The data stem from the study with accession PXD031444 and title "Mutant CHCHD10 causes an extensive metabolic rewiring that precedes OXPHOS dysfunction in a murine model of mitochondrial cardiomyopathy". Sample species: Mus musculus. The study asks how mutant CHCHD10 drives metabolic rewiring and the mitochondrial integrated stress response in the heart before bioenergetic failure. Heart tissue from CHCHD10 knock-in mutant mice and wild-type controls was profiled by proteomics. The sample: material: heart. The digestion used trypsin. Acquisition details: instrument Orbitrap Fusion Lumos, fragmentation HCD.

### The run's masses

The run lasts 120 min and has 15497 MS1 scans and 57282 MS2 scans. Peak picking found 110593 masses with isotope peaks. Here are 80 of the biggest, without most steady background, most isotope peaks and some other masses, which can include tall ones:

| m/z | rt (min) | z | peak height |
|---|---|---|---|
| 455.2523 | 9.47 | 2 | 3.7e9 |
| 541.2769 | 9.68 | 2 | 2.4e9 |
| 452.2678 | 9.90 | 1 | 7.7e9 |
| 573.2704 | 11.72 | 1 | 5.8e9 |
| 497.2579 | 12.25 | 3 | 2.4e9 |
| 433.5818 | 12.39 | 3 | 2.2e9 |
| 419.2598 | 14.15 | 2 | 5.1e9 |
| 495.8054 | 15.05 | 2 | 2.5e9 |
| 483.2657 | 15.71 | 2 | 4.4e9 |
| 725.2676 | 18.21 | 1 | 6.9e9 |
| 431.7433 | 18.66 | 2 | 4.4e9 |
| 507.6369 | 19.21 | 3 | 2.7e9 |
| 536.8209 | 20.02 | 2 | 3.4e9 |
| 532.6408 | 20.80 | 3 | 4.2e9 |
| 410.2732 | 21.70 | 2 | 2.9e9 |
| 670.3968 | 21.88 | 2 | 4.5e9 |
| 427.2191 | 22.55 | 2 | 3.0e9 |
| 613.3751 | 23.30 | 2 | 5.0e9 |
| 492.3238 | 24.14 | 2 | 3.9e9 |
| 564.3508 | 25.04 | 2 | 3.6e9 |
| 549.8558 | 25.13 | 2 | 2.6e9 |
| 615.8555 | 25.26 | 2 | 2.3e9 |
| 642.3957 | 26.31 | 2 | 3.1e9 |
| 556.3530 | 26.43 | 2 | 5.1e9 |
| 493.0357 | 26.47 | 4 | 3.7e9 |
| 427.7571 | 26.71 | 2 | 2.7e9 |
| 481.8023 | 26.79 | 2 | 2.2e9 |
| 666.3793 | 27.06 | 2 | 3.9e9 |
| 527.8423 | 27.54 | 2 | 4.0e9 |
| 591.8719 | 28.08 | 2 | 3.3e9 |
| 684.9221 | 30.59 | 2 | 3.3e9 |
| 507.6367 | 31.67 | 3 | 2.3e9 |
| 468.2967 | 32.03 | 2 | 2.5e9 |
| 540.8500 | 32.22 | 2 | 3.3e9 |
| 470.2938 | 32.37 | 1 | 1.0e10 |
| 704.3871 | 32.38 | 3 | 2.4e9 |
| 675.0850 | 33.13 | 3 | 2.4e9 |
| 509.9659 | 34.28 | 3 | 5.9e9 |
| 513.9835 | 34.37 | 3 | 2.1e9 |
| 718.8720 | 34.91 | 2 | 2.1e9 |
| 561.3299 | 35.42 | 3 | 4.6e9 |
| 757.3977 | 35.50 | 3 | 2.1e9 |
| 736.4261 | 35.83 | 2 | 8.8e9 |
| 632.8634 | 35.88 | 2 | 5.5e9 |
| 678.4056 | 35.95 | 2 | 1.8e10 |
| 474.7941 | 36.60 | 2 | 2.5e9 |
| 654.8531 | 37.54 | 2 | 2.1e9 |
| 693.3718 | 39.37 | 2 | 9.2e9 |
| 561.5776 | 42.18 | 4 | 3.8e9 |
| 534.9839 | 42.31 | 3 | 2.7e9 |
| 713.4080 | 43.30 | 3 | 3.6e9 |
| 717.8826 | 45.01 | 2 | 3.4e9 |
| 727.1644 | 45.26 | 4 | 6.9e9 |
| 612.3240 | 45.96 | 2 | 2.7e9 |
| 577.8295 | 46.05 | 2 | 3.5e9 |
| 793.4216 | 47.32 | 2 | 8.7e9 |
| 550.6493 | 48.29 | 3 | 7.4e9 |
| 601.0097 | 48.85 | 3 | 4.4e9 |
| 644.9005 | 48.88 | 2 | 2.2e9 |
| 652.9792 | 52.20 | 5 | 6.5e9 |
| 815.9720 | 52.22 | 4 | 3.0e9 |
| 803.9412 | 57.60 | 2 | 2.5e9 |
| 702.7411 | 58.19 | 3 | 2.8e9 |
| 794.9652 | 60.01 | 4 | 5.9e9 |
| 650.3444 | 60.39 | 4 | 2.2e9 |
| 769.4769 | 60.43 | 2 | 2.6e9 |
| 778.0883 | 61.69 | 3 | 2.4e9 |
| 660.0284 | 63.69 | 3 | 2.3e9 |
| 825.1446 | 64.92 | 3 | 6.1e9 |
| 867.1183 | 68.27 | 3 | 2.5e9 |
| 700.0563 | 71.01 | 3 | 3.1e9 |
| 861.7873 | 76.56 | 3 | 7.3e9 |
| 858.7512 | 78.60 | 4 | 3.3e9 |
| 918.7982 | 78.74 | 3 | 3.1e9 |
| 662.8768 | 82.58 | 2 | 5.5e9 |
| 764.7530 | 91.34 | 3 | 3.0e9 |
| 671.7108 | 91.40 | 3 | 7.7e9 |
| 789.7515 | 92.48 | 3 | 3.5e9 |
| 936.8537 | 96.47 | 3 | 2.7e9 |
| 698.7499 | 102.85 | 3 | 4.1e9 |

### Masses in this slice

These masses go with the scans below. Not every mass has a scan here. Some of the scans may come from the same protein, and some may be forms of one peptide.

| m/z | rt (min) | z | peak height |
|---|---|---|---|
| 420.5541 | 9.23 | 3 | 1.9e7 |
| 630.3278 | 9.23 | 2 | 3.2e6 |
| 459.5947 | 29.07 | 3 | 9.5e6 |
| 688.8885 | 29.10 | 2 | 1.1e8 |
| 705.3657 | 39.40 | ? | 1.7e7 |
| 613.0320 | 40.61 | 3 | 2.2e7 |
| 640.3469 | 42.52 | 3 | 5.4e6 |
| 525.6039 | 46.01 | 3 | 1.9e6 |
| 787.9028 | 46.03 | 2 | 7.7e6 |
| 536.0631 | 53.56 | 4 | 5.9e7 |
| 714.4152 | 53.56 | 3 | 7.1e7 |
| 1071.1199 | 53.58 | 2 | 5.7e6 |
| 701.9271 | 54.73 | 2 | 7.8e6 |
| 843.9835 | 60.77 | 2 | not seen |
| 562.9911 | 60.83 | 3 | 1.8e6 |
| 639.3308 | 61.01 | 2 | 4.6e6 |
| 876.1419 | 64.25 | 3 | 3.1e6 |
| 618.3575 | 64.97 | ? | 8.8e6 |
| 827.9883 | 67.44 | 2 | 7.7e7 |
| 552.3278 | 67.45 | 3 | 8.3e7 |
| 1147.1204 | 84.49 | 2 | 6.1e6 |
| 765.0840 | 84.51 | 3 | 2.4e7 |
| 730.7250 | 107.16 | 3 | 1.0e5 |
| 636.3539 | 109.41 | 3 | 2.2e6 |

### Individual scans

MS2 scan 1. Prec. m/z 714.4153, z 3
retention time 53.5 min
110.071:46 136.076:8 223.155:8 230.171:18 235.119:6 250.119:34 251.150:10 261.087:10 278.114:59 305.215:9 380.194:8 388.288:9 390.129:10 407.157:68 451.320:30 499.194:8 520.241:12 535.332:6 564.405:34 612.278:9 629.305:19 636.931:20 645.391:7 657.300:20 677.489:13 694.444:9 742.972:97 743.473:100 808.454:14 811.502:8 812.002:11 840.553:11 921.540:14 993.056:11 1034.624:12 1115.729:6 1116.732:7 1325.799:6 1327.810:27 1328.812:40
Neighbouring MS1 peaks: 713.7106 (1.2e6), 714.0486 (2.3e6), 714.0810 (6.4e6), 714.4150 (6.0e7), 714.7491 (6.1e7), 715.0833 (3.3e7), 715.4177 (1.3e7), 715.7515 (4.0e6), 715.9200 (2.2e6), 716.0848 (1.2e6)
Call: NYELHPDK(tmtpro)YILK(tmtpro) (99%)
Protein: Cathepsin D (Ctsd, P18242)
Labelled peaks: 110.071 is imm. H, 136.076 is imm. Y, 223.155 is int LH-CO, 235.119 is int HP, 250.119 is a2, 251.150 is int LH, 261.087 is b2-NH3, 278.114 is b2, 305.215 is tag ion, 380.194 is int ELH, 390.129 is b3-NH3, 407.157 is b3, 451.320 is y1, 520.241 is b4, 564.405 is y2, 629.305 is a5, 636.931 is y5(2+), 645.391 is int PDK(tmtpro), 657.300 is b5, 677.489 is y3, 694.444 is y6(2+), 742.972 is y7(2+), 743.473 is y7(2+) iso1, 808.454 is int PDK(tmtpro)Y, 811.502 is y8(2+), 812.002 is y8(2+) iso1, 840.553 is y4, 921.540 is int PDK(tmtpro)YI, 1034.624 is int PDK(tmtpro)YIL

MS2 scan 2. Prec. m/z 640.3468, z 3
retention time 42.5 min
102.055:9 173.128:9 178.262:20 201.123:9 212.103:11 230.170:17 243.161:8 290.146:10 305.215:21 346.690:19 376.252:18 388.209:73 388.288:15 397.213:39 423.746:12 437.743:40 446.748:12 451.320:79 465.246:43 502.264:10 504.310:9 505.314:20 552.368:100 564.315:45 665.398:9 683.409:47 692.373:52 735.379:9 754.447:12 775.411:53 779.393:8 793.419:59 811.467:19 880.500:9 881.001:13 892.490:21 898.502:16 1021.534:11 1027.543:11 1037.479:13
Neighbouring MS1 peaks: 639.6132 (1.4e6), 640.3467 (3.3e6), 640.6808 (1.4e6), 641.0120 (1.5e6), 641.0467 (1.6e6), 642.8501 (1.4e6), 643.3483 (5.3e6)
Call: (tmtpro)-C(cam)VQTVESGAMTK(tmtpro) (99%)
Protein: Isocitrate dehydrogenase [NADP], mitochondrial (Idh2, P54071)
Labelled peaks: 102.055 is imm. E, 173.128 is int TV-CO, 201.123 is int TV, 305.215 is tag ion, 451.320 is y1, 465.246 is b1, 552.368 is y2, 564.315 is b2, 665.398 is y3-H2O, 683.409 is y3, 692.373 is b3, 754.447 is y4, 775.411 is b4-H2O, 793.419 is b4, 811.467 is y5, 892.490 is b5, 898.502 is y6, 1021.534 is b6, 1027.543 is y7

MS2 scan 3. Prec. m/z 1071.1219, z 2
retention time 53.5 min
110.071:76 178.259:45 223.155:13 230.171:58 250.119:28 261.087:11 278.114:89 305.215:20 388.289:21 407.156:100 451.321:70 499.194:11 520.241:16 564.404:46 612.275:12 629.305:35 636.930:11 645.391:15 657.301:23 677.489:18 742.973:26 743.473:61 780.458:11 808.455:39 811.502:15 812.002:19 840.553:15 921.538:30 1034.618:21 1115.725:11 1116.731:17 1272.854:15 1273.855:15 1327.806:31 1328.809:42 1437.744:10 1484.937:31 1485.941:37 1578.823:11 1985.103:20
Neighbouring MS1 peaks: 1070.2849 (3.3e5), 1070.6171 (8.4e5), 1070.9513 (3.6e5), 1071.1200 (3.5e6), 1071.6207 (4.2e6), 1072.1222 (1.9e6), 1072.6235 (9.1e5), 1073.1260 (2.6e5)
The same neutral mass as scan 1, in a different charge state and at about the same time. Recurring here: scan 1's b4, b5, y1, y2, y3, y4, y7(2+) and y8(2+).
Call: NYELHPDK(tmtpro)YILK(tmtpro) (99%)
Protein: Cathepsin D (Ctsd, P18242)
Labelled peaks: 110.071 is imm. H, 250.119 is a2, 261.087 is b2-NH3, 278.114 is b2, 305.215 is tag ion, 407.156 is b3, 451.321 is y1, 520.241 is b4, 564.404 is y2, 629.305 is a5, 645.391 is int PDK(tmtpro), 657.301 is b5, 677.489 is y3, 742.973 is y7(2+), 808.455 is int PDK(tmtpro)Y, 811.502 is y8(2+), 812.002 is y8(2+) iso1, 840.553 is y4, 921.538 is int PDK(tmtpro)YI, 1034.618 is int PDK(tmtpro)YIL, 1272.854 is y5, 1273.855 is y5 iso1, 1484.937 is y7, 1485.941 is y7 iso1

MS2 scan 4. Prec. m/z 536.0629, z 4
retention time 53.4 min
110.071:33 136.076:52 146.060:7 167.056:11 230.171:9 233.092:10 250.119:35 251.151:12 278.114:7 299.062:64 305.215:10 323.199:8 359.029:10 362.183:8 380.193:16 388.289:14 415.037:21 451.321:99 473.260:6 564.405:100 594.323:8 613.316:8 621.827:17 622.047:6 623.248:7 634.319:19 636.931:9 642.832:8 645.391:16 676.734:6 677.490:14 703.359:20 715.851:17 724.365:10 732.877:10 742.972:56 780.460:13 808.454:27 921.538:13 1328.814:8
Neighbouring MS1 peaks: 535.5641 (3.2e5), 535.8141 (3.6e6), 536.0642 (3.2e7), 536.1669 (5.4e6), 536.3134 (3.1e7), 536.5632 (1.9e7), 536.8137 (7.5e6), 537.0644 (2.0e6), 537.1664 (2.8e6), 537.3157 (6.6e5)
The same neutral mass as scan 1, in a different charge state and at about the same time. Recurring here: scan 1's b2, y1, y2, y3, y5(2+) and y7(2+).
Call: NYELHPDK(tmtpro)YILK(tmtpro) (99%)
Protein: Cathepsin D (Ctsd, P18242)
Labelled peaks: 110.071 is imm. H, 136.076 is imm. Y, 250.119 is a2, 251.151 is int LH, 278.114 is b2, 305.215 is tag ion, 362.183 is int ELH-H2O, 380.193 is int ELH, 451.321 is y1, 564.405 is y2, 622.047 is y10(3+), 636.931 is y5(2+), 642.832 is b8-NH3(2+), 645.391 is int PDK(tmtpro), 677.490 is y3, 724.365 is b9-NH3(2+), 732.877 is b9(2+), 742.972 is y7(2+), 808.454 is int PDK(tmtpro)Y, 921.538 is int PDK(tmtpro)YI

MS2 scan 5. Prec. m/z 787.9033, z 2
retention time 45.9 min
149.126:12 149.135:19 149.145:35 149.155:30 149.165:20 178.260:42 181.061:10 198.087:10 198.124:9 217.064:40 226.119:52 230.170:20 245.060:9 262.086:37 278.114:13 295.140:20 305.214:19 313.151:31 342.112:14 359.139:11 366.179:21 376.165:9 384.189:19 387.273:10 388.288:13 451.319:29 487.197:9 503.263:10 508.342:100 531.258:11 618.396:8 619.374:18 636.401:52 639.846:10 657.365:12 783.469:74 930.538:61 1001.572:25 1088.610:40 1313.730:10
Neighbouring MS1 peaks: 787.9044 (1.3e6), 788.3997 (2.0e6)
Call: M(ox)NPQSAFFQGK(tmtpro) (99%)
Protein: Sterol carrier protein 2 (Scp2, P32020)
Labelled peaks: 198.087 is b2-CH4SO, 198.124 is int PQ-CO, 226.119 is int PQ, 245.060 is b2-NH3, 262.086 is b2, 295.140 is b3-CH4SO, 305.214 is tag ion, 313.151 is int PQS, 342.112 is b3-NH3, 359.139 is b3, 366.179 is int AFF, 384.189 is int PQSA, 451.319 is y1, 487.197 is b4, 508.342 is y2, 531.258 is int PQSAF, 619.374 is y3-NH3, 636.401 is y3, 657.365 is y9(2+), 783.469 is y4, 930.538 is y5, 1001.572 is y6, 1088.610 is y7, 1313.730 is y9

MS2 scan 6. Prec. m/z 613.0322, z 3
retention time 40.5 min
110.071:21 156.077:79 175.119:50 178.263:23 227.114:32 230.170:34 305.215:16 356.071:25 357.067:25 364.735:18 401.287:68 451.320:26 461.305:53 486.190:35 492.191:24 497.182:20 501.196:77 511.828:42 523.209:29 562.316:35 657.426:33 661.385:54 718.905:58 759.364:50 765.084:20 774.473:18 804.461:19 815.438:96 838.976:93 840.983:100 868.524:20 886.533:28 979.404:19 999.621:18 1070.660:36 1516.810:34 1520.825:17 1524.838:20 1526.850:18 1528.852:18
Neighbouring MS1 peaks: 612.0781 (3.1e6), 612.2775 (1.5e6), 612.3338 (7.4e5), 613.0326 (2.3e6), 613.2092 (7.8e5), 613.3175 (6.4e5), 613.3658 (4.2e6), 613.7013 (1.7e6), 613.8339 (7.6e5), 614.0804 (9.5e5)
Call: (tmtpro)-GK(tmtpro)LDGNQDLIR (90%)
Protein: Isocitrate dehydrogenase [NADP], mitochondrial (Idh2, P54071)
Labelled peaks: 175.119 is y1, 305.215 is tag ion, 401.287 is y3, 511.828 is b4(2+), 661.385 is b7(2+), 718.905 is b8(2+), 815.438 is y7

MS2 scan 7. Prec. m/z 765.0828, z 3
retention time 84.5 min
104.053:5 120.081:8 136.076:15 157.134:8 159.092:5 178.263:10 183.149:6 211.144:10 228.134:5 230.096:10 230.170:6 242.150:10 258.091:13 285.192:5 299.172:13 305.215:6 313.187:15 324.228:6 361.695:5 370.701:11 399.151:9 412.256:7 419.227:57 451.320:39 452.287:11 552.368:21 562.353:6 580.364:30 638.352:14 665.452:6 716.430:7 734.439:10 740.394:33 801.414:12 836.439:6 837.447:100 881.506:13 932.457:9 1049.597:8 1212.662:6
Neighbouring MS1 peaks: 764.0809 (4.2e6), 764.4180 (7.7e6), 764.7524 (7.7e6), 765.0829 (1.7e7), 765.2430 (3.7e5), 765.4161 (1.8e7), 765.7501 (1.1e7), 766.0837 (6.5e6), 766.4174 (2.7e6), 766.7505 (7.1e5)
Call: AIGAVPLIQGEYMIPC(cam)EK(tmtpro) (99%)
Protein: Cathepsin D (Ctsd, P18242)
Labelled peaks: 104.053 is imm. M, 136.076 is imm. Y, 157.134 is a2, 183.149 is int PL-CO, 211.144 is int PL, 228.134 is int GAV, 230.096 is int PC(cam)-CO, 242.150 is b3, 258.091 is int PC(cam), 285.192 is a4, 299.172 is int IQG, 305.215 is tag ion, 313.187 is b4, 324.228 is int PLI, 361.695 is y3-H2O(2+), 370.701 is y3(2+), 412.256 is b5, 419.227 is y4(2+), 451.320 is y1, 452.287 is int PLIQ, 562.353 is y2-H2O, 580.364 is y2, 638.352 is int PLIQGE, 740.394 is y3, 837.447 is y4, 1049.597 is b11, 1212.662 is b12

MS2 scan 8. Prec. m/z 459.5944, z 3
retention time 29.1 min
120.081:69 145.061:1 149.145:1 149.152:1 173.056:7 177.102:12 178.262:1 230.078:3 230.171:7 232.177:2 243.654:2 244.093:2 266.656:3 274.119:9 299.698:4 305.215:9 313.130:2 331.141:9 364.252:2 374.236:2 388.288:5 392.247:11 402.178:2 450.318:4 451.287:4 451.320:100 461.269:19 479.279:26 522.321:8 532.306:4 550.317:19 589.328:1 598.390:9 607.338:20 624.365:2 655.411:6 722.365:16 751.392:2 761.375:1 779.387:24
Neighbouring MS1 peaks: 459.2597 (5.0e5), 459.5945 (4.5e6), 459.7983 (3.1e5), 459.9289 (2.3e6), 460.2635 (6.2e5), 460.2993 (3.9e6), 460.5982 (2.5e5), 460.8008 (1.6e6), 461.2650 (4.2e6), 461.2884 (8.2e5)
Call: (tmtpro)-SSAGDGFK(tmtpro) (99%)
Protein: Sterol carrier protein 2 (Scp2, P32020)
Labelled peaks: 120.081 is imm. F, 145.061 is int GD-CO, 173.056 is int GD, 230.078 is int GDG, 244.093 is int AGD, 299.698 is y2(2+), 305.215 is tag ion, 364.252 is a1, 392.247 is b1, 451.287 is a2, 451.320 is y1, 461.269 is b2-H2O, 479.279 is b2, 522.321 is a3, 532.306 is b3-H2O, 550.317 is b3, 589.328 is b4-H2O, 598.390 is y2, 607.338 is b4, 655.411 is y3, 722.365 is b5, 751.392 is a6, 761.375 is b6-H2O, 779.387 is b6

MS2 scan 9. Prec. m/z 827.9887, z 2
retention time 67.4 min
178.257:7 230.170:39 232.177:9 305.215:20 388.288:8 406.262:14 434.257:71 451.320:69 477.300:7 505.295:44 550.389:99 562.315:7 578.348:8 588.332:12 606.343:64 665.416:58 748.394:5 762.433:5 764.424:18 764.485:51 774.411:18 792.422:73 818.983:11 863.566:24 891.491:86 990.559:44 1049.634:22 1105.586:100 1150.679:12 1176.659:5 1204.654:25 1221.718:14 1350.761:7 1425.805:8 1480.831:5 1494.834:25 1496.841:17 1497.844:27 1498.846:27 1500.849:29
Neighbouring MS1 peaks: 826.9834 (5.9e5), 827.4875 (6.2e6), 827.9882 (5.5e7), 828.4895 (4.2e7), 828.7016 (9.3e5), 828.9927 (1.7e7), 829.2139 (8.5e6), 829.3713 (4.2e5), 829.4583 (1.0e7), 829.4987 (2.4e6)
Call: (tmtpro)-EATWVVDVK(tmtpro) (99%)
Protein: Sterol carrier protein 2 (Scp2, P32020)
Labelled peaks: 305.215 is tag ion, 406.262 is a1, 434.257 is b1, 451.320 is y1, 477.300 is a2, 505.295 is b2, 550.389 is y2, 578.348 is a3, 588.332 is b3-H2O, 606.343 is b3, 665.416 is y3, 764.424 is a4, 764.485 is y4, 774.411 is b4-H2O, 792.422 is b4, 818.983 is parent-H2O(2+), 891.491 is b5, 990.559 is b6, 1049.634 is y6, 1105.586 is b7, 1150.679 is y7, 1176.659 is a8, 1204.654 is b8, 1221.718 is y8

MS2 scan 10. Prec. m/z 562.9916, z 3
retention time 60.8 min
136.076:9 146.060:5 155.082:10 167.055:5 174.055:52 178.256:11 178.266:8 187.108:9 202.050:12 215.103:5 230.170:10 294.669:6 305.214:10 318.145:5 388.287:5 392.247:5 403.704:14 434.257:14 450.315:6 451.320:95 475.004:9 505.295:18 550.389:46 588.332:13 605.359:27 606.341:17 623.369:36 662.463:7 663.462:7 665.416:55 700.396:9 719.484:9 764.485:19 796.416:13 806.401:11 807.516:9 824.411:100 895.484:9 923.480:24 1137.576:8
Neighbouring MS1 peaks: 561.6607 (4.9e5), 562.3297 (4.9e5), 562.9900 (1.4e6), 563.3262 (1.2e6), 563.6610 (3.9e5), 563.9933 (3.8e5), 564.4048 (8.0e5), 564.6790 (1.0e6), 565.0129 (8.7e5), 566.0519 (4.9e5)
Compared with scan 9, this peptide measures about 31.99 Da heavier. Recurring here: that scan's b1, b2, b3, y1, y2, y3 and y4. Moved by the same mass: scan 9's b4 to 824.411, b5 to 923.480, b7 to 1137.576.
Call: (tmtpro)-EATW(diox)VVDVK(tmtpro) (90%)
Protein: Sterol carrier protein 2 (Scp2, P32020)
Labelled peaks: 187.108 is int VD-CO, 215.103 is int VD, 305.214 is tag ion, 318.145 is int W(diox)V, 434.257 is b1, 451.320 is y1, 505.295 is b2, 550.389 is y2, 588.332 is b3-H2O, 606.341 is b3, 665.416 is y3, 764.485 is y4, 796.416 is a4, 806.401 is b4-H2O, 824.411 is b4, 895.484 is a5, 923.480 is b5, 1137.576 is b7

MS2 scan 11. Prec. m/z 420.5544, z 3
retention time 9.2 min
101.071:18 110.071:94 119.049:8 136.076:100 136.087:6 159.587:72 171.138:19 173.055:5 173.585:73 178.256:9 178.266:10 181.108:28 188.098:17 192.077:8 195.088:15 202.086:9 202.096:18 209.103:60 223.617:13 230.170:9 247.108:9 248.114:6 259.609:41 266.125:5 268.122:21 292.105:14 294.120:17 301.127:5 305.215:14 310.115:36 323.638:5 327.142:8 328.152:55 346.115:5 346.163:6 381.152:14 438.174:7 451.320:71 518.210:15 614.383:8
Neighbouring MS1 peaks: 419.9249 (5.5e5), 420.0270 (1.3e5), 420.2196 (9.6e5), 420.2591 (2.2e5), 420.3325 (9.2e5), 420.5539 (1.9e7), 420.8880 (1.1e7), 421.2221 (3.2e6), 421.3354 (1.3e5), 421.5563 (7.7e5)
Call: HAHGDQYK(tmtpro) (99%)
Protein: Isocitrate dehydrogenase [NADP], mitochondrial (Idh2, P54071)
Labelled peaks: 101.071 is imm. Q, 110.071 is imm. H, 136.076 is imm. Y, 173.055 is int GD, 173.585 is b3(2+), 181.108 is a2, 195.088 is int HG, 202.096 is b4(2+), 209.103 is b2, 259.609 is b5(2+), 266.125 is int AHG, 305.215 is tag ion, 310.115 is int HGD, 323.638 is b6(2+), 328.152 is b3-H2O, 346.163 is b3, 381.152 is int AHGD, 438.174 is int HGDQ, 451.320 is y1, 518.210 is b5, 614.383 is y2

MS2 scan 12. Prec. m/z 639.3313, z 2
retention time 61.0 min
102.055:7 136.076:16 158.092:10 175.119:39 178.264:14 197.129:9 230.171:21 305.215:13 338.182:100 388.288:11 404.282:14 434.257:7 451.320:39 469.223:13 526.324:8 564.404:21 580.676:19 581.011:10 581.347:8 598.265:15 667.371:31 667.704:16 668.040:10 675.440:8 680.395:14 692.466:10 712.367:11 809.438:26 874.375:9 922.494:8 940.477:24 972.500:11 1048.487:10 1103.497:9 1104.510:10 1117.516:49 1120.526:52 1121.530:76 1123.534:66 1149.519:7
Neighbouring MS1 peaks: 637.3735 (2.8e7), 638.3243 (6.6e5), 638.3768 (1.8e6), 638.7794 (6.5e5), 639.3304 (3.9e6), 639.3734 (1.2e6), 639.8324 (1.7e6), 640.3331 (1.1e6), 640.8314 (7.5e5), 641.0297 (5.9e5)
Call: (tmtpro)-VFEEYMR (99%)
Protein: Thioredoxin reductase-like selenoprotein T (Selenot, P62342)
Labelled peaks: 102.055 is imm. E, 136.076 is imm. Y, 158.092 is y1-NH3, 175.119 is y1, 305.215 is tag ion, 404.282 is b1, 469.223 is y3, 598.265 is y4, 680.395 is b3, 809.438 is b4, 874.375 is y6, 972.500 is b5

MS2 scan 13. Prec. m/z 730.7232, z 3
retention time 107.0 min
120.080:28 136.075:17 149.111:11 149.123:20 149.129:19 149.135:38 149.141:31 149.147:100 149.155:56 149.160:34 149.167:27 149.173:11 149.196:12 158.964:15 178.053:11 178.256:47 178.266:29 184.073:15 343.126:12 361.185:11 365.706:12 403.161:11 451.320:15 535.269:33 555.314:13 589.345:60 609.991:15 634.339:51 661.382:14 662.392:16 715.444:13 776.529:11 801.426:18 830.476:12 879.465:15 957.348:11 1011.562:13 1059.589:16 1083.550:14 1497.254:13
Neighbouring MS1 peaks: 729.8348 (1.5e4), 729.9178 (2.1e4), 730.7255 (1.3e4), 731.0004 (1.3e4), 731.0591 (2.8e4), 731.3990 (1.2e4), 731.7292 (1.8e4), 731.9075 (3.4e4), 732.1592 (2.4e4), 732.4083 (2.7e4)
Call: (tmtpro)-DDVPFFGPPLPDPAVFR (75%)
Protein: Rap1 GTPase-activating protein 1 (Rap1gap, A2ALS5), if the peptide is right
Labelled peaks: 120.080 is imm. F, 535.269 is b2, 589.345 is y5, 634.339 is b3, 801.426 is y7, 1011.562 is y9

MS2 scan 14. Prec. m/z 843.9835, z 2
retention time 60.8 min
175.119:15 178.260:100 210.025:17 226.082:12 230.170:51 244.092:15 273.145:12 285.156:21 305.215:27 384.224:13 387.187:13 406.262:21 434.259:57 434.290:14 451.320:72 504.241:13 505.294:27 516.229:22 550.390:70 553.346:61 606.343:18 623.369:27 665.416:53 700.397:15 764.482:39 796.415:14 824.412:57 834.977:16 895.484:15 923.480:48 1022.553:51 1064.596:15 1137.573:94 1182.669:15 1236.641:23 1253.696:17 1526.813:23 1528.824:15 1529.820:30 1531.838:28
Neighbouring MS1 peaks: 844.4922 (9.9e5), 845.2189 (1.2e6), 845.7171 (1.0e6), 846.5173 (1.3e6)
Same neutral mass as scan 10, in a different charge state and at about the same time. The peaks in common include scan 10's b3, b4, b5, b7, y1, y2, y3 and y4.
Call: (tmtpro)-EATW(diox)VVDVK(tmtpro) (90%)
Protein: Sterol carrier protein 2 (Scp2, P32020)
Labelled peaks: 305.215 is tag ion, 406.262 is a1, 434.259 is b1, 434.290 is y1-NH3, 451.320 is y1, 505.294 is b2, 550.390 is y2, 606.343 is b3, 665.416 is y3, 764.482 is y4, 796.415 is a4, 824.412 is b4, 834.977 is parent-H2O(2+), 895.484 is a5, 923.480 is b5, 1022.553 is b6, 1064.596 is y6-NH3, 1137.573 is b7, 1182.669 is y7, 1236.641 is b8, 1253.696 is y8

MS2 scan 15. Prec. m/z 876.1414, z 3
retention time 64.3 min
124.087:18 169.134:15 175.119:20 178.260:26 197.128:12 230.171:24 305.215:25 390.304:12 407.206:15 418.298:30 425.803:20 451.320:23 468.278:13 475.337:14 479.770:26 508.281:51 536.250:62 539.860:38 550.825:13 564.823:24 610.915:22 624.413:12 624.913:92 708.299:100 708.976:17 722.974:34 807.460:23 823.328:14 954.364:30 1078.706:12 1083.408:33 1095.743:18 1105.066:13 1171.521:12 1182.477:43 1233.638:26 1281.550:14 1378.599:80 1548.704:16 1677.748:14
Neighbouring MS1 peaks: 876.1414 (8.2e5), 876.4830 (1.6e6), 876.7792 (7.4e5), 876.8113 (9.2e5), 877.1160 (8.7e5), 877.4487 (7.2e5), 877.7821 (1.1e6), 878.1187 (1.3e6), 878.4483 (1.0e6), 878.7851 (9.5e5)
Call: (tmtpro)-IK(tmtpro)VEK(ac)PVVEMDGDEMTR (90%)
Protein: Isocitrate dehydrogenase [NADP], mitochondrial (Idh2, P54071)
Labelled peaks: 169.134 is int PV-CO, 175.119 is y1, 197.128 is int PV, 305.215 is tag ion, 390.304 is a1, 407.206 is y3, 418.298 is b1, 425.803 is b2(2+), 475.337 is b3(2+), 536.250 is y4, 539.860 is b4(2+), 624.913 is b5(2+), 708.299 is y6, 722.974 is b7(2+), 823.328 is y7, 954.364 is y8, 1078.706 is b4, 1083.408 is y9, 1105.066 is y16(2+), 1182.477 is y10, 1281.550 is y11, 1378.599 is y12, 1548.704 is y13, 1677.748 is y14

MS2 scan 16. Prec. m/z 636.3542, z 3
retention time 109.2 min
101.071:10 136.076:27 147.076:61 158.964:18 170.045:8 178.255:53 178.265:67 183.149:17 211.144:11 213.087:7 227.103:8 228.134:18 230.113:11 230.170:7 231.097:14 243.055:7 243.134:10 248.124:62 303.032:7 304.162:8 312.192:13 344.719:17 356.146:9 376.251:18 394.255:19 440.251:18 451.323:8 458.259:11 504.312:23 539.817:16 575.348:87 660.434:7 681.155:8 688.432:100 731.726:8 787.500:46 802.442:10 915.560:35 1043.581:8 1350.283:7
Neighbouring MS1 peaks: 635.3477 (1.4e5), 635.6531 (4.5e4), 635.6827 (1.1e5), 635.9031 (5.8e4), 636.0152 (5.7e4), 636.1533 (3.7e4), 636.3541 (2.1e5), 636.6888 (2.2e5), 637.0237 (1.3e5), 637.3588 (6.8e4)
Call: (tmtpro)-AQALVQYLEEPLTQ (99%)
Protein: Ragulator complex protein LAMTOR2 (Lamtor2, Q9JHS3)
Labelled peaks: 101.071 is imm. Q, 136.076 is imm. Y, 147.076 is y1, 183.149 is int PL-CO, 211.144 is int PL, 227.103 is int EP, 228.134 is int VQ, 230.113 is y2-H2O, 231.097 is y2-NH3, 243.134 is int LE, 248.124 is y2, 312.192 is int PLT, 356.146 is int EEP, 376.251 is b1, 440.251 is y4-H2O, 458.259 is y4, 504.312 is b2, 575.348 is b3, 660.434 is a4, 688.432 is b4, 787.500 is b5, 915.560 is b6

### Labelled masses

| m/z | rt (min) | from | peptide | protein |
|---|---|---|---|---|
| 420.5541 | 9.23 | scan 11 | HAHGDQYK(tmtpro) | Idh2 |
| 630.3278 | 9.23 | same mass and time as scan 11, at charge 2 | HAHGDQYK(tmtpro) | Idh2 |
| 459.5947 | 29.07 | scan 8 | (tmtpro)-SSAGDGFK(tmtpro) | Scp2 |
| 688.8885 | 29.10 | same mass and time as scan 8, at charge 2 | (tmtpro)-SSAGDGFK(tmtpro) | Scp2 |
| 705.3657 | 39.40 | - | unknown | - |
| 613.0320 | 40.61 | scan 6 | (tmtpro)-GK(tmtpro)LDGNQDLIR | Idh2 |
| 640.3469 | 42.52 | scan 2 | (tmtpro)-C(cam)VQTVESGAMTK(tmtpro) | Idh2 |
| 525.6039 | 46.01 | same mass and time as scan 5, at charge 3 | M(ox)NPQSAFFQGK(tmtpro) | Scp2 |
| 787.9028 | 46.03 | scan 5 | M(ox)NPQSAFFQGK(tmtpro) | Scp2 |
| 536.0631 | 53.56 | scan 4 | NYELHPDK(tmtpro)YILK(tmtpro) | Ctsd |
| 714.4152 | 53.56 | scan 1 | NYELHPDK(tmtpro)YILK(tmtpro) | Ctsd |
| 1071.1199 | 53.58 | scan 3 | NYELHPDK(tmtpro)YILK(tmtpro) | Ctsd |
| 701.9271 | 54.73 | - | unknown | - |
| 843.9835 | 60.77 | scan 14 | (tmtpro)-EATW(diox)VVDVK(tmtpro) | Scp2 |
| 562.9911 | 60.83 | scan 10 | (tmtpro)-EATW(diox)VVDVK(tmtpro) | Scp2 |
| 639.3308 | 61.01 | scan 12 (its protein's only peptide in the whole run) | (tmtpro)-VFEEYMR | Selenot (rests on one peptide) |
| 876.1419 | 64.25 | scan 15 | (tmtpro)-IK(tmtpro)VEK(ac)PVVEMDGDEMTR | Idh2 |
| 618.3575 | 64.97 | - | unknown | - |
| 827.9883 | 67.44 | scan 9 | (tmtpro)-EATWVVDVK(tmtpro) | Scp2 |
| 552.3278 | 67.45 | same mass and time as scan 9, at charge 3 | (tmtpro)-EATWVVDVK(tmtpro) | Scp2 |
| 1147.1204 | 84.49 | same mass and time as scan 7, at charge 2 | AIGAVPLIQGEYMIPC(cam)EK(tmtpro) | Ctsd |
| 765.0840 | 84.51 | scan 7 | AIGAVPLIQGEYMIPC(cam)EK(tmtpro) | Ctsd |
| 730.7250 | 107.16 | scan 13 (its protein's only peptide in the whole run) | (tmtpro)-DDVPFFGPPLPDPAVFR (uncertain) | Rap1gap, if the peptide is right (rests on one peptide) |
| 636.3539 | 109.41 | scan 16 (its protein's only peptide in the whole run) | (tmtpro)-AQALVQYLEEPLTQ | Lamtor2 (rests on one peptide) |

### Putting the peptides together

- Scans 1, 3, 4 and 7: 2 peptides of Cathepsin D (Ctsd, P18242). These scans cover residues 312-329 and 344-355 of its 410 residues.
- Scans 2, 6, 11 and 15: 4 peptides of Isocitrate dehydrogenase [NADP], mitochondrial (Idh2, P54071). These scans cover residues 44-60, 173-180, 383-393 and 402-413 of its 452 residues.
- Scans 5, 8, 9, 10 and 14: 3 peptides of Sterol carrier protein 2 (Scp2, P32020). These scans cover residues 425-432, 471-479 and 512-522 of its 547 residues.